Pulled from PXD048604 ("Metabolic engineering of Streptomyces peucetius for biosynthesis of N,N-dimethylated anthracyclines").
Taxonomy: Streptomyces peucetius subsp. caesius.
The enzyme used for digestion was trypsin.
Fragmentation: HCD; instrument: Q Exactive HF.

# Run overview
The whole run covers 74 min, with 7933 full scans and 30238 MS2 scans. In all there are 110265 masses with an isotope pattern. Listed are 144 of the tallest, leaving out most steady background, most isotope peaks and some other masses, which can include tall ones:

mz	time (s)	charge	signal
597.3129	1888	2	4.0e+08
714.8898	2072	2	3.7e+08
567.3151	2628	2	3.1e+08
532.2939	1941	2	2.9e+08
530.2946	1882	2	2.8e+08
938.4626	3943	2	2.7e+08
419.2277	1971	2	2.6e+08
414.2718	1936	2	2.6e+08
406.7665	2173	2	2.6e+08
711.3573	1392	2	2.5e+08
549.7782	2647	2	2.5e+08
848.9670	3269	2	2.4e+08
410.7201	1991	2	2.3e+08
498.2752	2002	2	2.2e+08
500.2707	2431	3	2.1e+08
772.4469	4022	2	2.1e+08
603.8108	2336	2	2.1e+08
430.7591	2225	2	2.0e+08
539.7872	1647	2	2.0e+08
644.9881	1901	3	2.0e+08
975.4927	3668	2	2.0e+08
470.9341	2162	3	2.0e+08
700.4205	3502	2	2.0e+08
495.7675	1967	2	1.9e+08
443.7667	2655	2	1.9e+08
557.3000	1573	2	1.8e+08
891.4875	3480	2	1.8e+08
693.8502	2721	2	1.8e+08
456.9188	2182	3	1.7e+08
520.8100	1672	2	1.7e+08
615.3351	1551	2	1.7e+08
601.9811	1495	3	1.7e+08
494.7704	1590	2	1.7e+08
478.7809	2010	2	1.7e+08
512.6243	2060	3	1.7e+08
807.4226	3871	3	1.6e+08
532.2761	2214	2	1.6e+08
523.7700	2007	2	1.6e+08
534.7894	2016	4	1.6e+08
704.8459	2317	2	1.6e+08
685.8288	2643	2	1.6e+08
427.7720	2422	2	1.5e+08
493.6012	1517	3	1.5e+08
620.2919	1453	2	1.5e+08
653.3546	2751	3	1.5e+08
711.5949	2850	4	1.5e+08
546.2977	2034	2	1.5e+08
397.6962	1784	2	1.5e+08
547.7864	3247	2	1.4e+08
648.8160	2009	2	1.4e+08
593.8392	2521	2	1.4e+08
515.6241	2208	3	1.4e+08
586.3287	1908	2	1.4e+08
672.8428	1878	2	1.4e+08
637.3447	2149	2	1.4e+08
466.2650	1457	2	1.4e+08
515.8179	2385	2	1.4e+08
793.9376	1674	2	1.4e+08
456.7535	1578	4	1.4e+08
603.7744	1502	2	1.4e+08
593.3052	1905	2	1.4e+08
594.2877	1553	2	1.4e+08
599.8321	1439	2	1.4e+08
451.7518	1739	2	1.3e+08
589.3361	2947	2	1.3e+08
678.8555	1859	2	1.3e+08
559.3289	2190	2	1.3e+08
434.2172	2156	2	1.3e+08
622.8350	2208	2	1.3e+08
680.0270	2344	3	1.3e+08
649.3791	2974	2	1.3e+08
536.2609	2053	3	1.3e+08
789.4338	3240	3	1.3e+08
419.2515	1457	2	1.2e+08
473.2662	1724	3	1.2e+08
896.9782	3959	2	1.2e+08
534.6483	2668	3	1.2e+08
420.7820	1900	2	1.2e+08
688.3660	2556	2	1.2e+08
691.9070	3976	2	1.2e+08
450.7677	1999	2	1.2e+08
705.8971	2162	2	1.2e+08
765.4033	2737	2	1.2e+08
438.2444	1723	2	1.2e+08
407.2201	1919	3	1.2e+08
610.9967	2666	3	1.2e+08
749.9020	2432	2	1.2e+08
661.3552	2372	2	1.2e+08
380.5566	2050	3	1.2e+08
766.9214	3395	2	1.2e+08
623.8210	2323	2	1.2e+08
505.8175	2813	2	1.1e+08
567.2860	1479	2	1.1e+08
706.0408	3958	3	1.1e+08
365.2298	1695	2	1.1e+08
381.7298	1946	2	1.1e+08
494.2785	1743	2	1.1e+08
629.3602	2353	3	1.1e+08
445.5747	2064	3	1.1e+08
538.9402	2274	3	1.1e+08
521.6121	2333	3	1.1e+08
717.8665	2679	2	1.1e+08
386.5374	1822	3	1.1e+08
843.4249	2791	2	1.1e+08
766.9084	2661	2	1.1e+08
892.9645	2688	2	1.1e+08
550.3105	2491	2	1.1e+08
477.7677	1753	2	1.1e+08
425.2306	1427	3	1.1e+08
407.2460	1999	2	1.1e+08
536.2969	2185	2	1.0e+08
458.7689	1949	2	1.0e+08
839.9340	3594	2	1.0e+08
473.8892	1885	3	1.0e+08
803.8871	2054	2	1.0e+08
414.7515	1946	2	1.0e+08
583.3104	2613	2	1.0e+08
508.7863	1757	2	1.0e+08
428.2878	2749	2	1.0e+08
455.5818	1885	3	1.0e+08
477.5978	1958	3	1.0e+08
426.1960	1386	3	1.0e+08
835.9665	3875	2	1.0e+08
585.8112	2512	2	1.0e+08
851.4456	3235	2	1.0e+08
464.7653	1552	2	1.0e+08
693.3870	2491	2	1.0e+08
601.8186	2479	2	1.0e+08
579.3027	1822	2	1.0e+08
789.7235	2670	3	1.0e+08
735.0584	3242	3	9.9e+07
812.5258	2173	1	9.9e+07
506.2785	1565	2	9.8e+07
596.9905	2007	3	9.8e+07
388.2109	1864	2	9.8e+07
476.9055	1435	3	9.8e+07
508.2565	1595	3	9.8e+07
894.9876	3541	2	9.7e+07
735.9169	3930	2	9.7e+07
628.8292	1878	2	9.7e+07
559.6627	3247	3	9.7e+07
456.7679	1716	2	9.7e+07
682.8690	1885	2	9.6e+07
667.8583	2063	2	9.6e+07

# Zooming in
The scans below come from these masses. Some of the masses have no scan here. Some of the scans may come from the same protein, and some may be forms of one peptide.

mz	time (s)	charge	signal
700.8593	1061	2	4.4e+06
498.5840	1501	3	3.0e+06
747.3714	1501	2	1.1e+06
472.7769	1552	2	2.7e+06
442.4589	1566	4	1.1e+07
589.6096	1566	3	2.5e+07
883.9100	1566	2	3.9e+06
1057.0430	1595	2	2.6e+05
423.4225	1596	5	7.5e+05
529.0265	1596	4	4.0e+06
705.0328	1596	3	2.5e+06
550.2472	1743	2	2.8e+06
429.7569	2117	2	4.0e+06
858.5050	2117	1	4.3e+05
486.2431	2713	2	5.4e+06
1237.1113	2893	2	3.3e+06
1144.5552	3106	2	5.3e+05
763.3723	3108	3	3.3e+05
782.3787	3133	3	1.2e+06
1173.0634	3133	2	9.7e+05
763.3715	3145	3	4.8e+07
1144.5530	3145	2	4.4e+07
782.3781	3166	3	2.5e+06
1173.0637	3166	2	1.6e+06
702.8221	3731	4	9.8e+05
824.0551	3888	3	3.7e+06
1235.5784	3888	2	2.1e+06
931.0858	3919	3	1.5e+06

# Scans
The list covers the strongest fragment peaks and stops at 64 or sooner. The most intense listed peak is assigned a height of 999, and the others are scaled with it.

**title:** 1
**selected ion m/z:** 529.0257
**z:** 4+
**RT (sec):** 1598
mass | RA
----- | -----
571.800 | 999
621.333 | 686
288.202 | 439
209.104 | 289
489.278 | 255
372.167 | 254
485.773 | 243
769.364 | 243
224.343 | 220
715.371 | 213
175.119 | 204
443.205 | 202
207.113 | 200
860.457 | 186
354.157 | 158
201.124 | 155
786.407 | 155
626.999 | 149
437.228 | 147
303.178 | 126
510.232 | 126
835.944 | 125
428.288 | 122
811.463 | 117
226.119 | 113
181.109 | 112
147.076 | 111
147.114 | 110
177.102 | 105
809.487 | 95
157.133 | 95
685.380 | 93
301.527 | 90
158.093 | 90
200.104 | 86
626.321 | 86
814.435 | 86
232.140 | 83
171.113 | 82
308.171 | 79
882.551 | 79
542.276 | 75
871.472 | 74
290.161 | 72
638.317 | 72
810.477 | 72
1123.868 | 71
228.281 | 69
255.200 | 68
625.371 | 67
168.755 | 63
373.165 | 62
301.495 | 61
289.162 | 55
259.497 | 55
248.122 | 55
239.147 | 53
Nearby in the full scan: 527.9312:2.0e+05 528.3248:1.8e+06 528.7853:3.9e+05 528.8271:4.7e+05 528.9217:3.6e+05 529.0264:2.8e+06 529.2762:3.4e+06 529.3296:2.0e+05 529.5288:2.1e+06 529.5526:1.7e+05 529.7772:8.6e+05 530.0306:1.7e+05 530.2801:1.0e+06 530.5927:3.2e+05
Proposed peptide: AYHAVSDKVGDRVPESVAGR
Match probability: 0.99
Source protein: YtxH domain-containing protein (OGH68_11180, A0ABY6I4S4)
Labelled peaks:
mz,ion
158.093,y1-NH3+
171.113,internal-AV
175.119,y1+
181.109,internal-HA-CO
207.113,a2+
209.104,internal-HA
232.140,y2+
303.178,y3+
308.171,internal-HAV
354.157,b3-H2O+
372.167,b3+
443.205,b4+
485.773,y9++
489.278,y5+
542.276,b5+
571.800,y11++
621.333,y12++
626.999,y18+++
685.380,y13++
715.371,y7+
786.407,y15++
814.435,y8+
835.944,y16++
871.472,y17++

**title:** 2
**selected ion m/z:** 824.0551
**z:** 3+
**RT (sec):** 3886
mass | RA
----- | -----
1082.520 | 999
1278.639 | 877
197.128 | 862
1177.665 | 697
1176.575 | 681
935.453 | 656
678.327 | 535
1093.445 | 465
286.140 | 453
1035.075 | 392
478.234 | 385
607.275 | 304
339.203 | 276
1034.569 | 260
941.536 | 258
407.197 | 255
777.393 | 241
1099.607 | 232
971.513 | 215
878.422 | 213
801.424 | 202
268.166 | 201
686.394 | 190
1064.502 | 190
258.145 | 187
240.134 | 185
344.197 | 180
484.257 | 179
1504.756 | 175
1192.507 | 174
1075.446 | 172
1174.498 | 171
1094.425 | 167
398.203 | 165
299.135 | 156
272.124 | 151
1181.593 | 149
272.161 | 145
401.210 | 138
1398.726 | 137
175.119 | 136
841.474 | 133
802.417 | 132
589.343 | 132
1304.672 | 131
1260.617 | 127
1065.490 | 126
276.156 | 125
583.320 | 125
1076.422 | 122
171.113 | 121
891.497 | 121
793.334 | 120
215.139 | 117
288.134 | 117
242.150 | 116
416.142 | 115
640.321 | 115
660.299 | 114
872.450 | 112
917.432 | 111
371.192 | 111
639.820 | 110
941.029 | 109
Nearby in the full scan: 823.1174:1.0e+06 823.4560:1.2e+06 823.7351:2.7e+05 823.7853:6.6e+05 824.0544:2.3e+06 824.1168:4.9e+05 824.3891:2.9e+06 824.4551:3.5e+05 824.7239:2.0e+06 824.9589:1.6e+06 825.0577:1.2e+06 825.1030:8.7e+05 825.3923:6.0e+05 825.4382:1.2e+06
Proposed peptide: AGTSVDFDGNEVPVFGTVAEAMEK
Match probability: 0.99
Labelled peaks:
mz,ion
171.113,internal-VA
197.128,internal-VP
258.145,y2-H2O+
272.124,internal-AEA
272.161,internal-TVA
276.156,y2+
299.135,b4-H2O+
344.197,internal-PVF
371.192,internal-VAEA
398.203,b5-H2O+
407.197,y3+
416.142,internal-DGNE
478.234,y4+
607.275,y5+
639.820,y12++
640.321,y12++ 13C
660.299,b7-H2O+
777.393,y7+
793.334,b8+
878.422,y8+
917.432,y9-H2O+
935.453,y9+
1064.502,y10-H2O+
1065.490,y10-NH3+
1075.446,b11-H2O+
1076.422,b11-NH3+
1082.520,y10+
1093.445,b11+
1174.498,b12-H2O+
1181.593,y11+
1192.507,b12+
1260.617,y12-H2O+
1278.639,y12+

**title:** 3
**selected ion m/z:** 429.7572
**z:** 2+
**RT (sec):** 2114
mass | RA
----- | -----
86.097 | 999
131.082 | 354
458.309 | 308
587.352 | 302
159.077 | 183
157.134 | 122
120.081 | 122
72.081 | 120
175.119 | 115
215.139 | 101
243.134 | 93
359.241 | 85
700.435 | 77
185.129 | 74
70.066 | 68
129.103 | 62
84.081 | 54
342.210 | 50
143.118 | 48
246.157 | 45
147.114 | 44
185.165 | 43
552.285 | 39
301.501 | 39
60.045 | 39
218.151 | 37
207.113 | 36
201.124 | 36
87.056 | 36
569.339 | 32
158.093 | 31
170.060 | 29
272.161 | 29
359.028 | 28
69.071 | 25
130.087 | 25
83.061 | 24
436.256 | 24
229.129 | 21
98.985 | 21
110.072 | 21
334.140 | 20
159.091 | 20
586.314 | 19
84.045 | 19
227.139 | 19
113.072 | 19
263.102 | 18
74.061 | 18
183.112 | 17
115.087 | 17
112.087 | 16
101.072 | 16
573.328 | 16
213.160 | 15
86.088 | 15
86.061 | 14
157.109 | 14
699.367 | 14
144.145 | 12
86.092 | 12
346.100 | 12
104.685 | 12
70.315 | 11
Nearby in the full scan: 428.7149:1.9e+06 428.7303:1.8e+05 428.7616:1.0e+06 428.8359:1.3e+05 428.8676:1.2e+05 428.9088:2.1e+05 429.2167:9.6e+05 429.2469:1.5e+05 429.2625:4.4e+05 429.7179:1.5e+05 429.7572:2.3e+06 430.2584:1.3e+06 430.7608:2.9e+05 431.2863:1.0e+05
Proposed peptide: SAIEVLAR
Match probability: 0.99
Source protein: DUF2550 domain-containing protein (OGH68_25090, A0ABY6IFC4)
Labelled peaks:
mz,ion
60.045,a1+
72.081,imm(V)
84.045,imm(E-H2O)
86.097,imm(L/I)
112.087,imm(R-NH3)
131.082,a2+
157.109,y1-H2O+
157.134,internal-AI-CO
158.093,y1-NH3+
159.077,b2+
175.119,y1+
185.129,internal-AI
185.165,internal-VL-CO
213.160,internal-VL
215.139,internal-IE-CO
229.129,y2-NH3+
243.134,internal-IE
246.157,y2+
272.161,b3+
342.210,y3-NH3+
359.241,y3+
458.309,y4+
569.339,y5-H2O+
587.352,y5+
700.435,y6+

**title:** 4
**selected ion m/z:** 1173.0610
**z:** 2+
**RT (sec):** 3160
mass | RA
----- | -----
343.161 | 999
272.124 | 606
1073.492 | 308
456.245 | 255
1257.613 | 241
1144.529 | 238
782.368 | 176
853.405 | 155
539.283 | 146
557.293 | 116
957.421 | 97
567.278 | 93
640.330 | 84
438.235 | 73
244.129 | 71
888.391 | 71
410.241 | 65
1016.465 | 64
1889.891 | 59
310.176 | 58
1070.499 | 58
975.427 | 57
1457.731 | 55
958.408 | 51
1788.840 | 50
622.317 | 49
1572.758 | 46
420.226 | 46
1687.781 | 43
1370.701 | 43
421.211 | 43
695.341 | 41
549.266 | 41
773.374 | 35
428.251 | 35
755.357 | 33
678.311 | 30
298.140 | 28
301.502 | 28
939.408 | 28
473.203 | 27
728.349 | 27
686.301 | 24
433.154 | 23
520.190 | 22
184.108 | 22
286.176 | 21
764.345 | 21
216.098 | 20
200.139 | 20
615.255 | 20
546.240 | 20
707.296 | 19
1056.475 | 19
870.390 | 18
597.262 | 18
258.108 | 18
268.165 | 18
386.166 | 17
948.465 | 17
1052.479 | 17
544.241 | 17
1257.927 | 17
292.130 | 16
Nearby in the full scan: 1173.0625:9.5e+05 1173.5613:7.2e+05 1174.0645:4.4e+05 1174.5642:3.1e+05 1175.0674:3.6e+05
Proposed peptide: (+57.02)-VDALTTDDSILAGYASQEQYK
Match probability: 0.65
Other possibilities: VD(+57.02)ALTTDDSILAGYASQEQYK, 0.05
Too few site-determining ions to place the modification firmly.
Labelled peaks (first sequence):
mz,ion
216.098,internal-SQ
244.129,a2+
258.108,internal-QE
268.165,internal-ALT-H2O
272.124,b2+
286.176,internal-ALT
292.130,internal-QY
310.176,y2+
343.161,b3+
386.166,internal-QEQ
420.226,y3-H2O+
421.211,y3-NH3+
428.251,a4+
433.154,internal-TTDD
438.235,y3+
456.245,b4+
473.203,internal-SQEQ
539.283,b5-H2O+
549.266,y4-H2O+
557.293,b5+
567.278,y4+
640.330,b6-H2O+
678.311,y5-NH3+
695.341,y5+
755.357,b7-H2O+
773.374,b7+
782.368,y6+
853.405,y7+
870.390,b8-H2O+
888.391,b8+
957.421,b9-H2O+
975.427,b9+
1016.465,y8+
1070.499,b10-H2O+
1073.492,y9+
1144.529,y10+
1257.613,y11+
1370.701,y12+
1457.731,y13+
1572.758,y14+
1687.781,y15+
1788.840,y16+
1889.891,y17+

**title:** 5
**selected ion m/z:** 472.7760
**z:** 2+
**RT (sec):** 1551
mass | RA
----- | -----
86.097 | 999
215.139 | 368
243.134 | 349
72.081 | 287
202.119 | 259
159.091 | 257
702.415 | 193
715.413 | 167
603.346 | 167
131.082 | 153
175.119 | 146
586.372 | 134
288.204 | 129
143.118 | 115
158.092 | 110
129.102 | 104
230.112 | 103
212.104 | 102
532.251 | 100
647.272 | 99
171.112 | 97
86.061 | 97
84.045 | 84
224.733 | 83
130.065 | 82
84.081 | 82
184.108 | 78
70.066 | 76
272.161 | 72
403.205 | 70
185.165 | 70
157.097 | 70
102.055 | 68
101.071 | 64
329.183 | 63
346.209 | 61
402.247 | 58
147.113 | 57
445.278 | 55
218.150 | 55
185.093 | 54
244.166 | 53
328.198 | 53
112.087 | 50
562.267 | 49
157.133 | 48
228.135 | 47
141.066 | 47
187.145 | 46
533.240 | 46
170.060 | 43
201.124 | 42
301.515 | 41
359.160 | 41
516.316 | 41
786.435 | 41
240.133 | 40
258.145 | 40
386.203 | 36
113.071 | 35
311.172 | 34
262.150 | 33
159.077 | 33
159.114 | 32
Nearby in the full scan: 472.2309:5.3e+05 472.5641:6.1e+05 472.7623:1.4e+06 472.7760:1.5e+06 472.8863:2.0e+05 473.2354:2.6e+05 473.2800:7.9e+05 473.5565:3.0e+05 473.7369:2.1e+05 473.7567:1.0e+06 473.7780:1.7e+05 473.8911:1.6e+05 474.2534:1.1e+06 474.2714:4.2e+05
Proposed peptide: IEVSAVQAK
Match probability: 0.99
Labelled peaks:
mz,ion
72.081,imm(V)
84.045,imm(E-H2O)
84.081,imm(K-NH3)
86.097,imm(L/I)
101.071,imm(Q)
102.055,imm(E)
129.102,y1-H2O+
131.082,internal-SA-CO
141.066,internal-SA-H2O
143.118,internal-AV-CO
147.113,y1+
159.077,internal-SA
171.112,internal-AV
201.124,y2-NH3+
215.139,a2+
218.150,y2+
228.135,internal-VQ
240.133,internal-VSA-H2O
243.134,b2+
258.145,internal-VSA
328.198,y3-H2O+
329.183,y3-NH3+
346.209,y3+
386.203,internal-SAVQ
445.278,y4+
516.316,y5+
603.346,y6+
702.415,y7+

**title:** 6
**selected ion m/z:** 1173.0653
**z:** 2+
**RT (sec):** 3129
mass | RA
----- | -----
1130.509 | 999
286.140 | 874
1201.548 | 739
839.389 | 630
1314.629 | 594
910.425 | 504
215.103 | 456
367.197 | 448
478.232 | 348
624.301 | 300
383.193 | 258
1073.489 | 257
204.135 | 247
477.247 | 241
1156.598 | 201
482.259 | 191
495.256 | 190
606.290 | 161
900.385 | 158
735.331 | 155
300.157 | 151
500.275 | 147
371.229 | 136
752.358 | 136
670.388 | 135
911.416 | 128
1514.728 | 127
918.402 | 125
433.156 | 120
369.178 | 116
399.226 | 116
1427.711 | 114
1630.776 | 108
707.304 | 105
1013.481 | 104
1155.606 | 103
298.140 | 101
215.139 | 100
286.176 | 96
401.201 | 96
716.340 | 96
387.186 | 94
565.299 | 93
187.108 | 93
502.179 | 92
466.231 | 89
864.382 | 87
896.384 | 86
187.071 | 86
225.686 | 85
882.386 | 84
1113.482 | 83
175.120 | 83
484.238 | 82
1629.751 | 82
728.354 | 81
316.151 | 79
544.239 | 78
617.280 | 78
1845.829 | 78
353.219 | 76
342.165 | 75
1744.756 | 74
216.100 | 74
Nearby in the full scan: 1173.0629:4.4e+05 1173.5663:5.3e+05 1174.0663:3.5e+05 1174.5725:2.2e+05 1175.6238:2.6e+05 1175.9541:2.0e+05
Proposed peptide: unknown

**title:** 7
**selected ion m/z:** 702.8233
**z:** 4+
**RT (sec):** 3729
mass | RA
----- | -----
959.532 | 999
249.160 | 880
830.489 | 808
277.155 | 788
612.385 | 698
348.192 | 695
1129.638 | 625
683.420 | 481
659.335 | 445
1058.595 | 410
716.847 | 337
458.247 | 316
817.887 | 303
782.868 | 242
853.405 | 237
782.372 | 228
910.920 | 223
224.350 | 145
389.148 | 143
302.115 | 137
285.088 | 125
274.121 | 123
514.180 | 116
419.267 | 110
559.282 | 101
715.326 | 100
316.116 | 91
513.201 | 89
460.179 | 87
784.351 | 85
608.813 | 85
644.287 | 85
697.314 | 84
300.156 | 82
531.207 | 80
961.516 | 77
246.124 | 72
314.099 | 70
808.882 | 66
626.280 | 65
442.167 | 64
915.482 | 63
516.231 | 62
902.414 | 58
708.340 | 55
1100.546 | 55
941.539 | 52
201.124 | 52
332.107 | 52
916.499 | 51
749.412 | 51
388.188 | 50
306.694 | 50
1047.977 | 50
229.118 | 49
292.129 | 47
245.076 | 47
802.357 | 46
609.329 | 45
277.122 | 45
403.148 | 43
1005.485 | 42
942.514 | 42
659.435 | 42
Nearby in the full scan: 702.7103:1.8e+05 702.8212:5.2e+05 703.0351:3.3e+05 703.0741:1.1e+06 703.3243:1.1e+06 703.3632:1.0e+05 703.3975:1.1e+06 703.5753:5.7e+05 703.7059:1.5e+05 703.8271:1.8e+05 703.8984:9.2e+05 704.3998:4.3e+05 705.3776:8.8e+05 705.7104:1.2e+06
Proposed peptide: QSDEALASWDAAMDTVSDAAHAAYRR
Match probability: 0.99
Labelled peaks:
mz,ion
274.121,internal-AAM
314.099,b3-NH3+
316.116,internal-DEA
332.107,internal-SDE
389.148,internal-SWD
403.148,internal-SDEA
458.247,y8++
460.179,internal-ASWD
514.180,b5-NH3+
531.207,b5+
559.282,y10++
608.813,y11++
626.280,b6-H2O+
644.287,b6+
659.335,y12++
697.314,b7-H2O+
708.340,y13-NH3++
715.326,b7+
716.847,y13++
782.372,y14++
782.868,y14++ 13C
784.351,b8-H2O+
802.357,b8+
808.882,y15-H2O++
817.887,y15++
853.405,y16++
902.414,y17-NH3++
910.920,y17++
915.482,y8+
Another precursor seems to contribute: YLAVEFAPLNIR (2+), giving b2+ 277.155, b3+ 348.192, y5+ 612.385, y6+ 683.420, y7+ 830.489, y8+ 959.532, y9+ 1058.595, y10+ 1129.638

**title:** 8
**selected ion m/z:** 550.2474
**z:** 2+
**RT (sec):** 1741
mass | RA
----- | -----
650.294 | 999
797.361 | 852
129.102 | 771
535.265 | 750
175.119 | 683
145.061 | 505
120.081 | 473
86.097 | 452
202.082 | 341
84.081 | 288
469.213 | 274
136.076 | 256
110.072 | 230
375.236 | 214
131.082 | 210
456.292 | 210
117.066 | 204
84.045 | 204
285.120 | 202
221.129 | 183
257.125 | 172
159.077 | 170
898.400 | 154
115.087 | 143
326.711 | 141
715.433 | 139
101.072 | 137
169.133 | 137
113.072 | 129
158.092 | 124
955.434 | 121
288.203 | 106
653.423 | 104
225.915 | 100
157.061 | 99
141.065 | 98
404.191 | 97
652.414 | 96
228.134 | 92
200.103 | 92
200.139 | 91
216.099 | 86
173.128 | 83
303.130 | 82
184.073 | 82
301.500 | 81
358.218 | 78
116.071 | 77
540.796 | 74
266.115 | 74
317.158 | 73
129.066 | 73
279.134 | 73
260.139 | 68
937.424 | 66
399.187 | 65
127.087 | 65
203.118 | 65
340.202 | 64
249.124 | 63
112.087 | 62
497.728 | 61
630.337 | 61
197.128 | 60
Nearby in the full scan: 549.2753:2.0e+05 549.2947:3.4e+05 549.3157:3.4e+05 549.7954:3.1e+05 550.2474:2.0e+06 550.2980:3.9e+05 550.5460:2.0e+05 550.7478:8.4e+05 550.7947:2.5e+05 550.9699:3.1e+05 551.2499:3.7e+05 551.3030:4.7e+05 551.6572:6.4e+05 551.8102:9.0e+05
Proposed peptide: SGGTFDC(+57.02)SLR
Match probability: 0.99
Source protein: DUF2550 domain-containing protein (OGH68_25090, A0ABY6IFC4)
Labelled peaks:
mz,ion
86.097,imm(L/I)
112.087,imm(R-NH3)
117.066,a2+
120.081,imm(F)
131.082,internal-GT-CO
141.065,internal-GT-H2O
145.061,b2+
158.092,y1-NH3+
159.077,internal-GT
175.119,y1+
184.073,b3-H2O+
202.082,b3+
216.099,internal-GGT
221.129,internal-TF-CO
249.124,internal-TF
285.120,b4-H2O+
288.203,y2+
303.130,b4+
375.236,y3+
399.187,y6++
469.213,y8-H2O++
497.728,y9-H2O++
535.265,y4+
650.294,y5+
797.361,y6+
937.424,y8-H2O+
955.434,y8+

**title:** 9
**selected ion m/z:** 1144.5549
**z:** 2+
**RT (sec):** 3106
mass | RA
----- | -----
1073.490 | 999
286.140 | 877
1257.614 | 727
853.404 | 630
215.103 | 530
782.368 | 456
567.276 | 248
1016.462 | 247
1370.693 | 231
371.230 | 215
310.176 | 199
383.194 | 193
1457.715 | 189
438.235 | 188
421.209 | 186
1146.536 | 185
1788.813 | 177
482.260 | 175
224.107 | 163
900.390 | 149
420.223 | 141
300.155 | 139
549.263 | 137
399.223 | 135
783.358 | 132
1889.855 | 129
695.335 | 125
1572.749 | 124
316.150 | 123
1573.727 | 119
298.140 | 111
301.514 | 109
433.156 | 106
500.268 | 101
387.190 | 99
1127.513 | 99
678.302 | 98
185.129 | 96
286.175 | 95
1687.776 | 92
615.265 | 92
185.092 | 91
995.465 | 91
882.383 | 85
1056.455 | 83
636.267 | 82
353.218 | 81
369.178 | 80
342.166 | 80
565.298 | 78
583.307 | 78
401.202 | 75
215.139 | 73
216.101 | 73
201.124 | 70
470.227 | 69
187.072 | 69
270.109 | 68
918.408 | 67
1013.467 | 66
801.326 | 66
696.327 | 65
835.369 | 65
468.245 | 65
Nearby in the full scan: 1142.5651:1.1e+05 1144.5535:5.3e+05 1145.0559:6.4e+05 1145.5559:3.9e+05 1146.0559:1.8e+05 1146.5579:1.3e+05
Proposed peptide: VDALTTDDSILAGYASQEQYK
Match probability: 0.99
Labelled peaks:
mz,ion
185.129,internal-AL
187.072,internal-DA
201.124,internal-SI
215.103,b2+
215.139,internal-LT
286.140,b3+
286.175,internal-ALT
298.140,internal-DSI-H2O
300.155,internal-DAL
310.176,y2+
316.150,internal-DSI
371.230,a4+
399.223,b4+
401.202,internal-DALT
420.223,y3-H2O+
421.209,y3-NH3+
433.156,internal-TTDD
438.235,y3+
482.260,b5-H2O+
500.268,b5+
549.263,y4-H2O+
567.276,y4+
583.307,b6-H2O+
678.302,y5-NH3+
695.335,y5+
782.368,y6+
853.404,y7+
900.390,b9-H2O+
918.408,b9+
1013.467,b10-H2O+
1016.462,y8+
1056.455,y9-NH3+
1073.490,y9+
1127.513,y10-NH3+
1257.614,y11+
1370.693,y12+
1457.715,y13+
1572.749,y14+
1687.776,y15+
1788.813,y16+
1889.855,y17+

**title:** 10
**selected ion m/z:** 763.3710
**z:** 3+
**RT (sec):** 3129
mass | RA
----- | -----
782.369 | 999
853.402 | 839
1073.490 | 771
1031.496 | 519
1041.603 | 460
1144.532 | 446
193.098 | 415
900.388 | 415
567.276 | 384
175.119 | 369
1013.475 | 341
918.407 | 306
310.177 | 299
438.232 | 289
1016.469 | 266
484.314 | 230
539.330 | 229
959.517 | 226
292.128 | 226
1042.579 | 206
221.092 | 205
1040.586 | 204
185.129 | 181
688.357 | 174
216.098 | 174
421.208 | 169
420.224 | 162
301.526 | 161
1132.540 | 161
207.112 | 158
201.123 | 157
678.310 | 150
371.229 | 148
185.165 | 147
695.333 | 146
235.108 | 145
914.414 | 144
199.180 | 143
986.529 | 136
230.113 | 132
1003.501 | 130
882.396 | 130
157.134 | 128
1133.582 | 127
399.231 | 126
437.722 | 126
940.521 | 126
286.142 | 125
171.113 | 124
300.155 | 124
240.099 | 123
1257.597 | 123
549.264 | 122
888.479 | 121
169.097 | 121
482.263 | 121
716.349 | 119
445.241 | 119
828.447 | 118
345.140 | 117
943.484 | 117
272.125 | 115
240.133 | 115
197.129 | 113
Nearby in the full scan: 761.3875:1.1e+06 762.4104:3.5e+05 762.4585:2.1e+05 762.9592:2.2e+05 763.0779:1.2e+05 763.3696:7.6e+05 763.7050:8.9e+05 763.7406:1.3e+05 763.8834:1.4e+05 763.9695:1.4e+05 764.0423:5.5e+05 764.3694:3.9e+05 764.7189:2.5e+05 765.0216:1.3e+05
The same neutral mass as scan 9, at another charge and at about the same time. Shared peaks include scan 9's y3+, y4+, y5+, y6+, y7+, y8+, y9+ and y11+.
Proposed peptide: VDALTTDDSILAGYASQEQYK
Match probability: 0.99
Labelled peaks:
mz,ion
157.134,internal-AL-CO
185.129,internal-AL
193.098,internal-GY-CO
201.123,internal-SI
207.112,internal-YA-CO
216.098,internal-SQ
221.092,internal-GY
235.108,internal-YA
286.142,b3+
292.128,internal-QY
300.155,internal-DAL
310.177,y2+
345.140,internal-SQE
371.229,a4+
399.231,b4+
420.224,y3-H2O+
421.208,y3-NH3+
438.232,y3+
482.263,b5-H2O+
549.264,y4-H2O+
567.276,y4+
678.310,y5-NH3+
688.357,a7+
695.333,y5+
716.349,b7+
782.369,y6+
853.402,y7+
900.388,b9-H2O+
918.407,b9+
1003.501,a10+
1013.475,b10-H2O+
1016.469,y8+
1031.496,b10+
1073.490,y9+
1144.532,y10+
1257.597,y11+

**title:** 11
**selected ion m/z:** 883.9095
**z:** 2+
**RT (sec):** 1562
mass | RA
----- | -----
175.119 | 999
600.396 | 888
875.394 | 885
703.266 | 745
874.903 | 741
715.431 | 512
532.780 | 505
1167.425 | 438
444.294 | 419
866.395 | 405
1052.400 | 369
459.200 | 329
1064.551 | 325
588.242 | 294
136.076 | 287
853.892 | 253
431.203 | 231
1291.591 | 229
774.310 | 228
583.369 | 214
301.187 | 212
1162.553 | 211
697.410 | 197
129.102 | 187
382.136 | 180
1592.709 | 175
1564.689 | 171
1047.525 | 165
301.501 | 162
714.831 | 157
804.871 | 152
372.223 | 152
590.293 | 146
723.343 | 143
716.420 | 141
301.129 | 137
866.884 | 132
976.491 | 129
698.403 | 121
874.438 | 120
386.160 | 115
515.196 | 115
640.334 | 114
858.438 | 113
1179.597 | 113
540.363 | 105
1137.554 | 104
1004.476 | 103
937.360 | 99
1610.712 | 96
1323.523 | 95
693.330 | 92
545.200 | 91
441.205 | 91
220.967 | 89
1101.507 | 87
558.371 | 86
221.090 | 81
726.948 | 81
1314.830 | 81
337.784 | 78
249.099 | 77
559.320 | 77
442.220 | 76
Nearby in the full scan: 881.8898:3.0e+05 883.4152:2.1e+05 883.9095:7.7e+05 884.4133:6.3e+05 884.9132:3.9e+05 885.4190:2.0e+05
Proposed peptide: SAYHEDAYDDRGVIR
Match probability: 0.99
Labelled peaks:
mz,ion
136.076,imm(Y)
175.119,y1+
301.129,internal-YH
382.136,internal-HED
431.203,a4+
444.294,y4+
459.200,b4+
532.780,y9++
545.200,internal-YHED
583.369,y5-NH3+
588.242,b5+
590.293,y10++
600.396,y5+
697.410,y6-H2O+
698.403,y6-NH3+
703.266,b6+
714.831,y12-NH3++
715.431,y6+
723.343,y12++
774.310,b7+
804.871,y13++
874.903,parent-H2O++
875.394,parent-NH3++
937.360,b8+
976.491,y8-NH3+
1047.525,y9-NH3+
1052.400,b9+
1064.551,y9+
1162.553,y10-NH3+
1167.425,b10+
1291.591,y11-NH3+
1323.523,b11+
1592.709,b14+

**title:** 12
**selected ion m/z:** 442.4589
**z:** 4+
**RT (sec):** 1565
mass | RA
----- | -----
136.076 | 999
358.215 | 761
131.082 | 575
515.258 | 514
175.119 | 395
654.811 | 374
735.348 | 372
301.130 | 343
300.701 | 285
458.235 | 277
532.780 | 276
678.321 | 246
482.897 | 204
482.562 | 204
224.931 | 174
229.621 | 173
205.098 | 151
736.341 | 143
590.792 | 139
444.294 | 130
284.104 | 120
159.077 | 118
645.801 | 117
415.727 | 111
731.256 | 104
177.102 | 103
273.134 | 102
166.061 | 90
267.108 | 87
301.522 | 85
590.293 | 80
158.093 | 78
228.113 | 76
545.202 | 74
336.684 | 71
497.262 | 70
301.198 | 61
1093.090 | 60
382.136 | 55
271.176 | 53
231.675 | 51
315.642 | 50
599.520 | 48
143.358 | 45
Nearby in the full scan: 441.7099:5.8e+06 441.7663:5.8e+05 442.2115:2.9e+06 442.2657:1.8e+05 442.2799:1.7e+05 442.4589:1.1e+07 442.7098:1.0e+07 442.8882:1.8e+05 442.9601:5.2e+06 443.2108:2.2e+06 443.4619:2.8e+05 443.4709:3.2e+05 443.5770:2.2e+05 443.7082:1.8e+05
Same neutral mass as scan 11, in a different charge state and at about the same time. Recurring here: scan 11's y1+, y4+, y9++ and y10++.
Proposed peptide: SAYHEDAYDDRGVIR
Match probability: 0.99
Labelled peaks:
mz,ion
131.082,a2+
136.076,imm(Y)
158.093,y1-NH3+
159.077,b2+
175.119,y1+
267.108,internal-HE
271.176,y2-NH3+
273.134,internal-YH-CO
300.701,y5++
301.130,internal-YH
358.215,y6++
382.136,internal-HED
415.727,y7++
444.294,y4+
482.562,y12+++
482.897,y12+++ 13C
497.262,y8++
532.780,y9++
545.202,internal-YHED
590.293,y10++
654.811,y11++
Another precursor seems to contribute: FGYGPGER (2+), giving b2+ 205.098, y4+ 458.235, y5+ 515.258, y6+ 678.321, y7+ 735.348

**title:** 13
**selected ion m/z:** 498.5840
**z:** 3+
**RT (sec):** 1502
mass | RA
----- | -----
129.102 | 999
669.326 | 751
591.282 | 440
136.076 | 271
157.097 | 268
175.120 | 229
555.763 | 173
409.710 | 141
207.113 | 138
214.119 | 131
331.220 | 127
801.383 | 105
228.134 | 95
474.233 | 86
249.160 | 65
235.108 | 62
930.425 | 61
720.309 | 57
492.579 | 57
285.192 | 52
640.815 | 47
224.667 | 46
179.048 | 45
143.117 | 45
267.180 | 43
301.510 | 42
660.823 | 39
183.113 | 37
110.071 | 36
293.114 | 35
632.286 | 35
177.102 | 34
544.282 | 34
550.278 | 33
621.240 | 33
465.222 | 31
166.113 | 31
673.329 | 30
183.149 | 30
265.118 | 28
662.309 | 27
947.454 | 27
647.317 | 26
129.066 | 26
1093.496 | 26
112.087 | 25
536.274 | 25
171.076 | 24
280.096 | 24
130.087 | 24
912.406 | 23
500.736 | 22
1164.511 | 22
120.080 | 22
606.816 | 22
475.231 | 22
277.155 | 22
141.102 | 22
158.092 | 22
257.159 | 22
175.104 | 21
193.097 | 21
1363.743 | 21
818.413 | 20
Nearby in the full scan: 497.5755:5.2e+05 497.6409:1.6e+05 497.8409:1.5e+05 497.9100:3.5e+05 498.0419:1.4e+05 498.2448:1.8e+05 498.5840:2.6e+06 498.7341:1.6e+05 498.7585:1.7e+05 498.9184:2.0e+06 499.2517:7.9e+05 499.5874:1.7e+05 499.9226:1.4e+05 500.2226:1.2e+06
Proposed peptide: GVGVAYEGAETERR
Match probability: 0.99
Labelled peaks:
mz,ion
112.087,imm(R-NH3)
129.066,internal-GA
129.102,a2+
136.076,imm(Y)
157.097,b2+
158.092,y1-NH3+
166.113,y2++
175.120,y1+
207.113,internal-AY-CO
214.119,b3+
228.134,internal-GVA
235.108,internal-AY
265.118,internal-YE-CO
293.114,internal-YE
331.220,y2+
409.710,y7++
465.222,y8-H2O++
474.233,y8++
492.579,parent-H2O+++
544.282,y4-NH3+
555.763,y9++
591.282,y10++
640.815,y11++
669.326,y12++
673.329,y5-NH3+
801.383,y7-NH3+
818.413,y7+
930.425,y8-NH3+
947.454,y8+
1093.496,y9-NH3+

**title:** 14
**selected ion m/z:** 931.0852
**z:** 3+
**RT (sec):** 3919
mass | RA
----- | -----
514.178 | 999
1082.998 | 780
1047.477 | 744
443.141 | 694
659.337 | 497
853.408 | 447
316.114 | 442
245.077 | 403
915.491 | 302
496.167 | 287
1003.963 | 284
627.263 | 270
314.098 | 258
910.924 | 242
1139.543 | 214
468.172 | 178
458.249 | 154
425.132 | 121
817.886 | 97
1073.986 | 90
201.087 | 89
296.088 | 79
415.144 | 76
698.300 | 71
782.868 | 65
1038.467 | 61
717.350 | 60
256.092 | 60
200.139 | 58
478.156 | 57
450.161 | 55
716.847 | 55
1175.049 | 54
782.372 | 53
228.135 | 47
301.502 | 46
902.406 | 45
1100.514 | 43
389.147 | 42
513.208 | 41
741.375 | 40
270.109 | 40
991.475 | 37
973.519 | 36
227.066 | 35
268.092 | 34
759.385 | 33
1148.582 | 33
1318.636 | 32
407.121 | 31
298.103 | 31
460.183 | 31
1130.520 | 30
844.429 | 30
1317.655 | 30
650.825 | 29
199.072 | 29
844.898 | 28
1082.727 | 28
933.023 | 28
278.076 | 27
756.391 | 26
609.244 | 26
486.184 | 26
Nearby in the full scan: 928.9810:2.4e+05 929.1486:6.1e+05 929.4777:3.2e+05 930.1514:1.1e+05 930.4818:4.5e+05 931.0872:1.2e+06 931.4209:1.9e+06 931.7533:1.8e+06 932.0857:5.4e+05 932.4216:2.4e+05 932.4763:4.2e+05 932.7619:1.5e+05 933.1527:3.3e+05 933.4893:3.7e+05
Relative to scan 7, this peptide measures about 17.03 Da lighter. Recurring here: that scan's y8+, y8++, y12++, y13++, y14++, y15++, y16++ and y17++. Shifted by that mass: that scan's b5+ to 514.178, b6+ to 627.263, b7+ to 698.300.
Proposed peptide: (-17.03)-QSDEALASWDAAMDTVSDAAHAAYRR
Match probability: 0.99
Labelled peaks:
mz,ion
199.072,b2+
201.087,internal-EA
227.066,internal-DE-H2O
245.077,internal-DE
296.088,b3-H2O+
298.103,internal-DEA-H2O
314.098,b3+
316.114,internal-DEA
389.147,internal-SWD
415.144,a4+
425.132,b4-H2O+
443.141,b4+
458.249,y8++
460.183,internal-ASWD
486.184,a5+
496.167,b5-H2O+
514.178,b5+
627.263,b6+
650.825,y12-NH3++
659.337,y12++
698.300,b7+
716.847,y13++
717.350,y13++ 13C
756.391,y6-NH3+
782.372,y14++
782.868,y14++ 13C
817.886,y15++
844.898,y16-NH3++
853.408,y16++
902.406,y17-NH3++
910.924,y17++
915.491,y8+
1003.963,y18++
1038.467,y19-H2O++
1047.477,y19++
1073.986,y20-H2O++
1082.998,y20++
1100.514,y10-NH3+
1139.543,y21++
1175.049,y22++

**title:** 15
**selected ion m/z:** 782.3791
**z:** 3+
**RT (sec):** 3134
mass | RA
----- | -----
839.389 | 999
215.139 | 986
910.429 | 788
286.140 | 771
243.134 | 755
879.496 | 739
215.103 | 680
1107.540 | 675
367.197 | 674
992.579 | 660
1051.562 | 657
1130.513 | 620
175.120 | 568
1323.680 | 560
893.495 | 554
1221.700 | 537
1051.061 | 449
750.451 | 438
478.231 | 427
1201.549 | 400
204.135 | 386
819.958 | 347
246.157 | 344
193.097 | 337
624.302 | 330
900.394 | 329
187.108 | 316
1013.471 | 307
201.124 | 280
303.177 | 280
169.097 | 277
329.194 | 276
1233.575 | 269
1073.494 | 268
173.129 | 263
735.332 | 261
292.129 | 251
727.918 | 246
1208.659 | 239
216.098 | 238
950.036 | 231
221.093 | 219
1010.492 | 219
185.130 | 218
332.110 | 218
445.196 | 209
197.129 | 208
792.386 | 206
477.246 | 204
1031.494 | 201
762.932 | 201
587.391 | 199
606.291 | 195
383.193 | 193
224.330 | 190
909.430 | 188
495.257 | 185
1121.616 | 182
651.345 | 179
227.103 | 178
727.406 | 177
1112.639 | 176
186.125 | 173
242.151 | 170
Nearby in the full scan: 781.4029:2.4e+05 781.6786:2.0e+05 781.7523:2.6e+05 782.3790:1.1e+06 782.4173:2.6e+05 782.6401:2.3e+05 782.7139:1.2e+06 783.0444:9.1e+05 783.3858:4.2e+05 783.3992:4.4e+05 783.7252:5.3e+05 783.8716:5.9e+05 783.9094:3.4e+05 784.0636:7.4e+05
Proposed peptide: unidentified

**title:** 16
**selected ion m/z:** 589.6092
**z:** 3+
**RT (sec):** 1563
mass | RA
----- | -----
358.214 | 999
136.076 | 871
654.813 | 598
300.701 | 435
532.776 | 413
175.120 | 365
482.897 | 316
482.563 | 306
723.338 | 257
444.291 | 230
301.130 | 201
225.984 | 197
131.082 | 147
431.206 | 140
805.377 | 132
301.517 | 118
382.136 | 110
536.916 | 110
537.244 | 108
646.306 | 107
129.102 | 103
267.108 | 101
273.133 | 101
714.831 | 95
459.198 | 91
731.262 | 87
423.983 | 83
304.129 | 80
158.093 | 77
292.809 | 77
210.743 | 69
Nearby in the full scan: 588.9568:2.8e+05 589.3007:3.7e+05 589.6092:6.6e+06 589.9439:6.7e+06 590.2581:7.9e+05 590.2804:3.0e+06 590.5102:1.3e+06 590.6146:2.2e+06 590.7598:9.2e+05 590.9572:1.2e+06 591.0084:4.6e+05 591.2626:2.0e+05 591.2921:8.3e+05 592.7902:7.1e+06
The same neutral mass as scan 12, in a different charge state and at about the same time. Recurring here: that scan's y1+, y4+, y5++, y6++, y9++, y11++ and y12+++.
Proposed peptide: SAYHEDAYDDRGVIR
Match probability: 0.99
Labelled peaks:
mz,ion
131.082,a2+
136.076,imm(Y)
158.093,y1-NH3+
175.120,y1+
267.108,internal-HE
273.133,internal-YH-CO
300.701,y5++
301.130,internal-YH
304.129,b3-H2O+
358.214,y6++
382.136,internal-HED
431.206,a4+
444.291,y4+
459.198,b4+
482.563,y12+++
482.897,y12+++ 13C
532.776,y9++
536.916,y13+++
646.306,y11-NH3++
654.813,y11++
714.831,y12-NH3++
723.338,y12++

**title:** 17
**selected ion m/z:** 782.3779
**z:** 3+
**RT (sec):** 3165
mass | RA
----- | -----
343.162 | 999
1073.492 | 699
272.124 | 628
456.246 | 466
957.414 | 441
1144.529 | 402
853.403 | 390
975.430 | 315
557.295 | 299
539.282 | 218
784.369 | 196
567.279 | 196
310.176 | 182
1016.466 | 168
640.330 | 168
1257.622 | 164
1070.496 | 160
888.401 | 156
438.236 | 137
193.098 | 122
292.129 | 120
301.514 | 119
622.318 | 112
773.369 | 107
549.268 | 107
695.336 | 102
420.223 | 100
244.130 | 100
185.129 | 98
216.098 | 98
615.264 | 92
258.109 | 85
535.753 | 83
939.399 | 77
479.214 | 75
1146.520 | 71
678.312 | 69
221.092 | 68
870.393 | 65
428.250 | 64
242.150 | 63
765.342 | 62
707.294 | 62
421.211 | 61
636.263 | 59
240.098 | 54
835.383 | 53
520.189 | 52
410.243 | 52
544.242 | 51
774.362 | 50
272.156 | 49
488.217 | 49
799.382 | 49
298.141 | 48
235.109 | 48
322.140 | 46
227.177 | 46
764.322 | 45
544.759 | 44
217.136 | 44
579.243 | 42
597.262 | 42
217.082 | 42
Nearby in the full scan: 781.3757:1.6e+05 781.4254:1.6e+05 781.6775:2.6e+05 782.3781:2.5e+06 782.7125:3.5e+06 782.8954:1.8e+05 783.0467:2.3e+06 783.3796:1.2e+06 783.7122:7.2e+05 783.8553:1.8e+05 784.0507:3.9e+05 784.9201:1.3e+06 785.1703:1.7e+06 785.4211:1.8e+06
Against scan 9, the neutral mass is about 57.02 Da heavier. The peaks in common include that scan's y2+, y3+, y4+, y5+, y7+, y8+, y9+ and y11+. Moved by the same mass: that scan's b2+ to 272.124, b3+ to 343.162, b4+ to 456.246, b5+ to 557.295, b9+ to 975.430.
Proposed peptide: (+57.02)-VDALTTDDSILAGYASQEQYK
Match probability: 0.70
Labelled peaks:
mz,ion
185.129,internal-AL
193.098,internal-GY-CO
216.098,internal-SQ
217.082,internal-TD
221.092,internal-GY
227.177,internal-IL
235.109,internal-YA
240.098,internal-QE-H2O
242.150,internal-LAG
244.130,a2+
258.109,internal-QE
272.124,b2+
292.129,internal-QY
310.176,y2+
322.140,internal-YAS
343.162,b3+
420.223,y3-H2O+
421.211,y3-NH3+
428.250,a4+
438.236,y3+
456.246,b4+
539.282,b5-H2O+
549.268,y4-H2O+
557.295,b5+
567.279,y4+
640.330,b6-H2O+
678.312,y5-NH3+
695.336,y5+
765.342,y6-NH3+
773.369,b7+
853.403,y7+
870.393,b8-H2O+
888.401,b8+
957.414,b9-H2O+
975.430,b9+
1016.466,y8+
1070.496,b10-H2O+
1073.492,y9+
1144.529,y10+
1257.622,y11+

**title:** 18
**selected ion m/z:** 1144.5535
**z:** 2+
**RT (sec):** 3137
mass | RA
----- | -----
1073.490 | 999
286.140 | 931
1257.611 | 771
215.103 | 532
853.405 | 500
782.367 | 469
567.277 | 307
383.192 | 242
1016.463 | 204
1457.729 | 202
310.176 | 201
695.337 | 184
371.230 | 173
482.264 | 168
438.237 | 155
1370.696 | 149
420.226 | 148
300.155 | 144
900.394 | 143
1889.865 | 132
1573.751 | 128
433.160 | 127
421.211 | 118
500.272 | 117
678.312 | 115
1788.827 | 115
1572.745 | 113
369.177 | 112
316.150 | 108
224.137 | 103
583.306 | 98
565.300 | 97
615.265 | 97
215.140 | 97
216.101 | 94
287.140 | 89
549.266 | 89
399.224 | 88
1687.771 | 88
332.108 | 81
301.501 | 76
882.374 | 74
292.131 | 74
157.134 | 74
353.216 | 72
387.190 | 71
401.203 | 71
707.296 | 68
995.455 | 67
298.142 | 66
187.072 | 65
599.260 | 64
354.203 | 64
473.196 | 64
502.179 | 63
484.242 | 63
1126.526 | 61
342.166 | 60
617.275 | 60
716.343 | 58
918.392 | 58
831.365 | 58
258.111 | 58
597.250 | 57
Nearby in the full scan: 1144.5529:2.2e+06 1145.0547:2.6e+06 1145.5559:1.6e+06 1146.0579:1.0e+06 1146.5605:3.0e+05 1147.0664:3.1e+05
Same neutral mass as scan 10, at another charge and at about the same time. The peaks in common include that scan's y3+, y4+, y5+, y6+, y7+, y8+, y9+ and y11+.
Proposed peptide: VDALTTDDSILAGYASQEQYK
Match probability: 0.99
Labelled peaks:
mz,ion
187.072,internal-DA
215.103,b2+
215.140,internal-LT
258.111,internal-QE
286.140,b3+
292.131,internal-QY
298.142,internal-DSI-H2O
300.155,internal-DAL
310.176,y2+
316.150,internal-DSI
332.108,internal-TDD
371.230,a4+
399.224,b4+
401.203,internal-DALT
420.226,y3-H2O+
421.211,y3-NH3+
433.160,internal-TTDD
438.237,y3+
473.196,internal-SQEQ
482.264,b5-H2O+
500.272,b5+
549.266,y4-H2O+
567.277,y4+
583.306,b6-H2O+
678.312,y5-NH3+
695.337,y5+
716.343,b7+
782.367,y6+
831.365,b8+
853.405,y7+
900.394,b9-H2O+
1016.463,y8+
1073.490,y9+
1126.526,y10-H2O+
1257.611,y11+
1370.696,y12+
1457.729,y13+
1572.745,y14+
1573.751,y14+ 13C
1687.771,y15+
1788.827,y16+
1889.865,y17+

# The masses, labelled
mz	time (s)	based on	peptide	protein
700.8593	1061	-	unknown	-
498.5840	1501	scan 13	GVGVAYEGAETERR	-
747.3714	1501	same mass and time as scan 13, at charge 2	GVGVAYEGAETERR	-
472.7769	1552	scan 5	IEVSAVQAK	-
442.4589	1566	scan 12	SAYHEDAYDDRGVIR	-
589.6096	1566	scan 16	SAYHEDAYDDRGVIR	-
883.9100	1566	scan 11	SAYHEDAYDDRGVIR	-
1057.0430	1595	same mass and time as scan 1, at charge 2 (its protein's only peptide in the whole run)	AYHAVSDKVGDRVPESVAGR	YtxH domain-containing protein (A0ABY6I4S4) (rests on one peptide)
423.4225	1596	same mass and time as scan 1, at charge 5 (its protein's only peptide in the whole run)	AYHAVSDKVGDRVPESVAGR	YtxH domain-containing protein (A0ABY6I4S4) (rests on one peptide)
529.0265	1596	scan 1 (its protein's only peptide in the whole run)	AYHAVSDKVGDRVPESVAGR	YtxH domain-containing protein (A0ABY6I4S4) (rests on one peptide)
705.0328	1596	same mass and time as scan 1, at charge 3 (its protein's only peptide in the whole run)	AYHAVSDKVGDRVPESVAGR	YtxH domain-containing protein (A0ABY6I4S4) (rests on one peptide)
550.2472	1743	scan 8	SGGTFDC(+57.02)SLR	DUF2550 domain-containing protein (A0ABY6IFC4)
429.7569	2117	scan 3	SAIEVLAR	DUF2550 domain-containing protein (A0ABY6IFC4)
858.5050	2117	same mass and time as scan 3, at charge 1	SAIEVLAR	DUF2550 domain-containing protein (A0ABY6IFC4)
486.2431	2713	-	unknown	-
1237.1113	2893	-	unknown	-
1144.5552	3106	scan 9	VDALTTDDSILAGYASQEQYK	-
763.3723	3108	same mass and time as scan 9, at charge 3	VDALTTDDSILAGYASQEQYK	-
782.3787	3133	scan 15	unknown	-
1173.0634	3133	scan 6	unknown	-
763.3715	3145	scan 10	VDALTTDDSILAGYASQEQYK	-
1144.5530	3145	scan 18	VDALTTDDSILAGYASQEQYK	-
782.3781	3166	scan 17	(+57.02)-VDALTTDDSILAGYASQEQYK (uncertain)	-
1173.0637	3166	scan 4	(+57.02)-VDALTTDDSILAGYASQEQYK (uncertain)	-
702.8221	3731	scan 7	QSDEALASWDAAMDTVSDAAHAAYRR	-
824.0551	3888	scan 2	AGTSVDFDGNEVPVFGTVAEAMEK	-
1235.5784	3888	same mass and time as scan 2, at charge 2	AGTSVDFDGNEVPVFGTVAEAMEK	-
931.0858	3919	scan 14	(-17.03)-QSDEALASWDAAMDTVSDAAHAAYRR	-

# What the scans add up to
- Scans 3 and 8: 2 peptides of DUF2550 domain-containing protein (OGH68_25090, A0ABY6IFC4). These scans cover residues 32-41 and 86-93 of its 148 residues.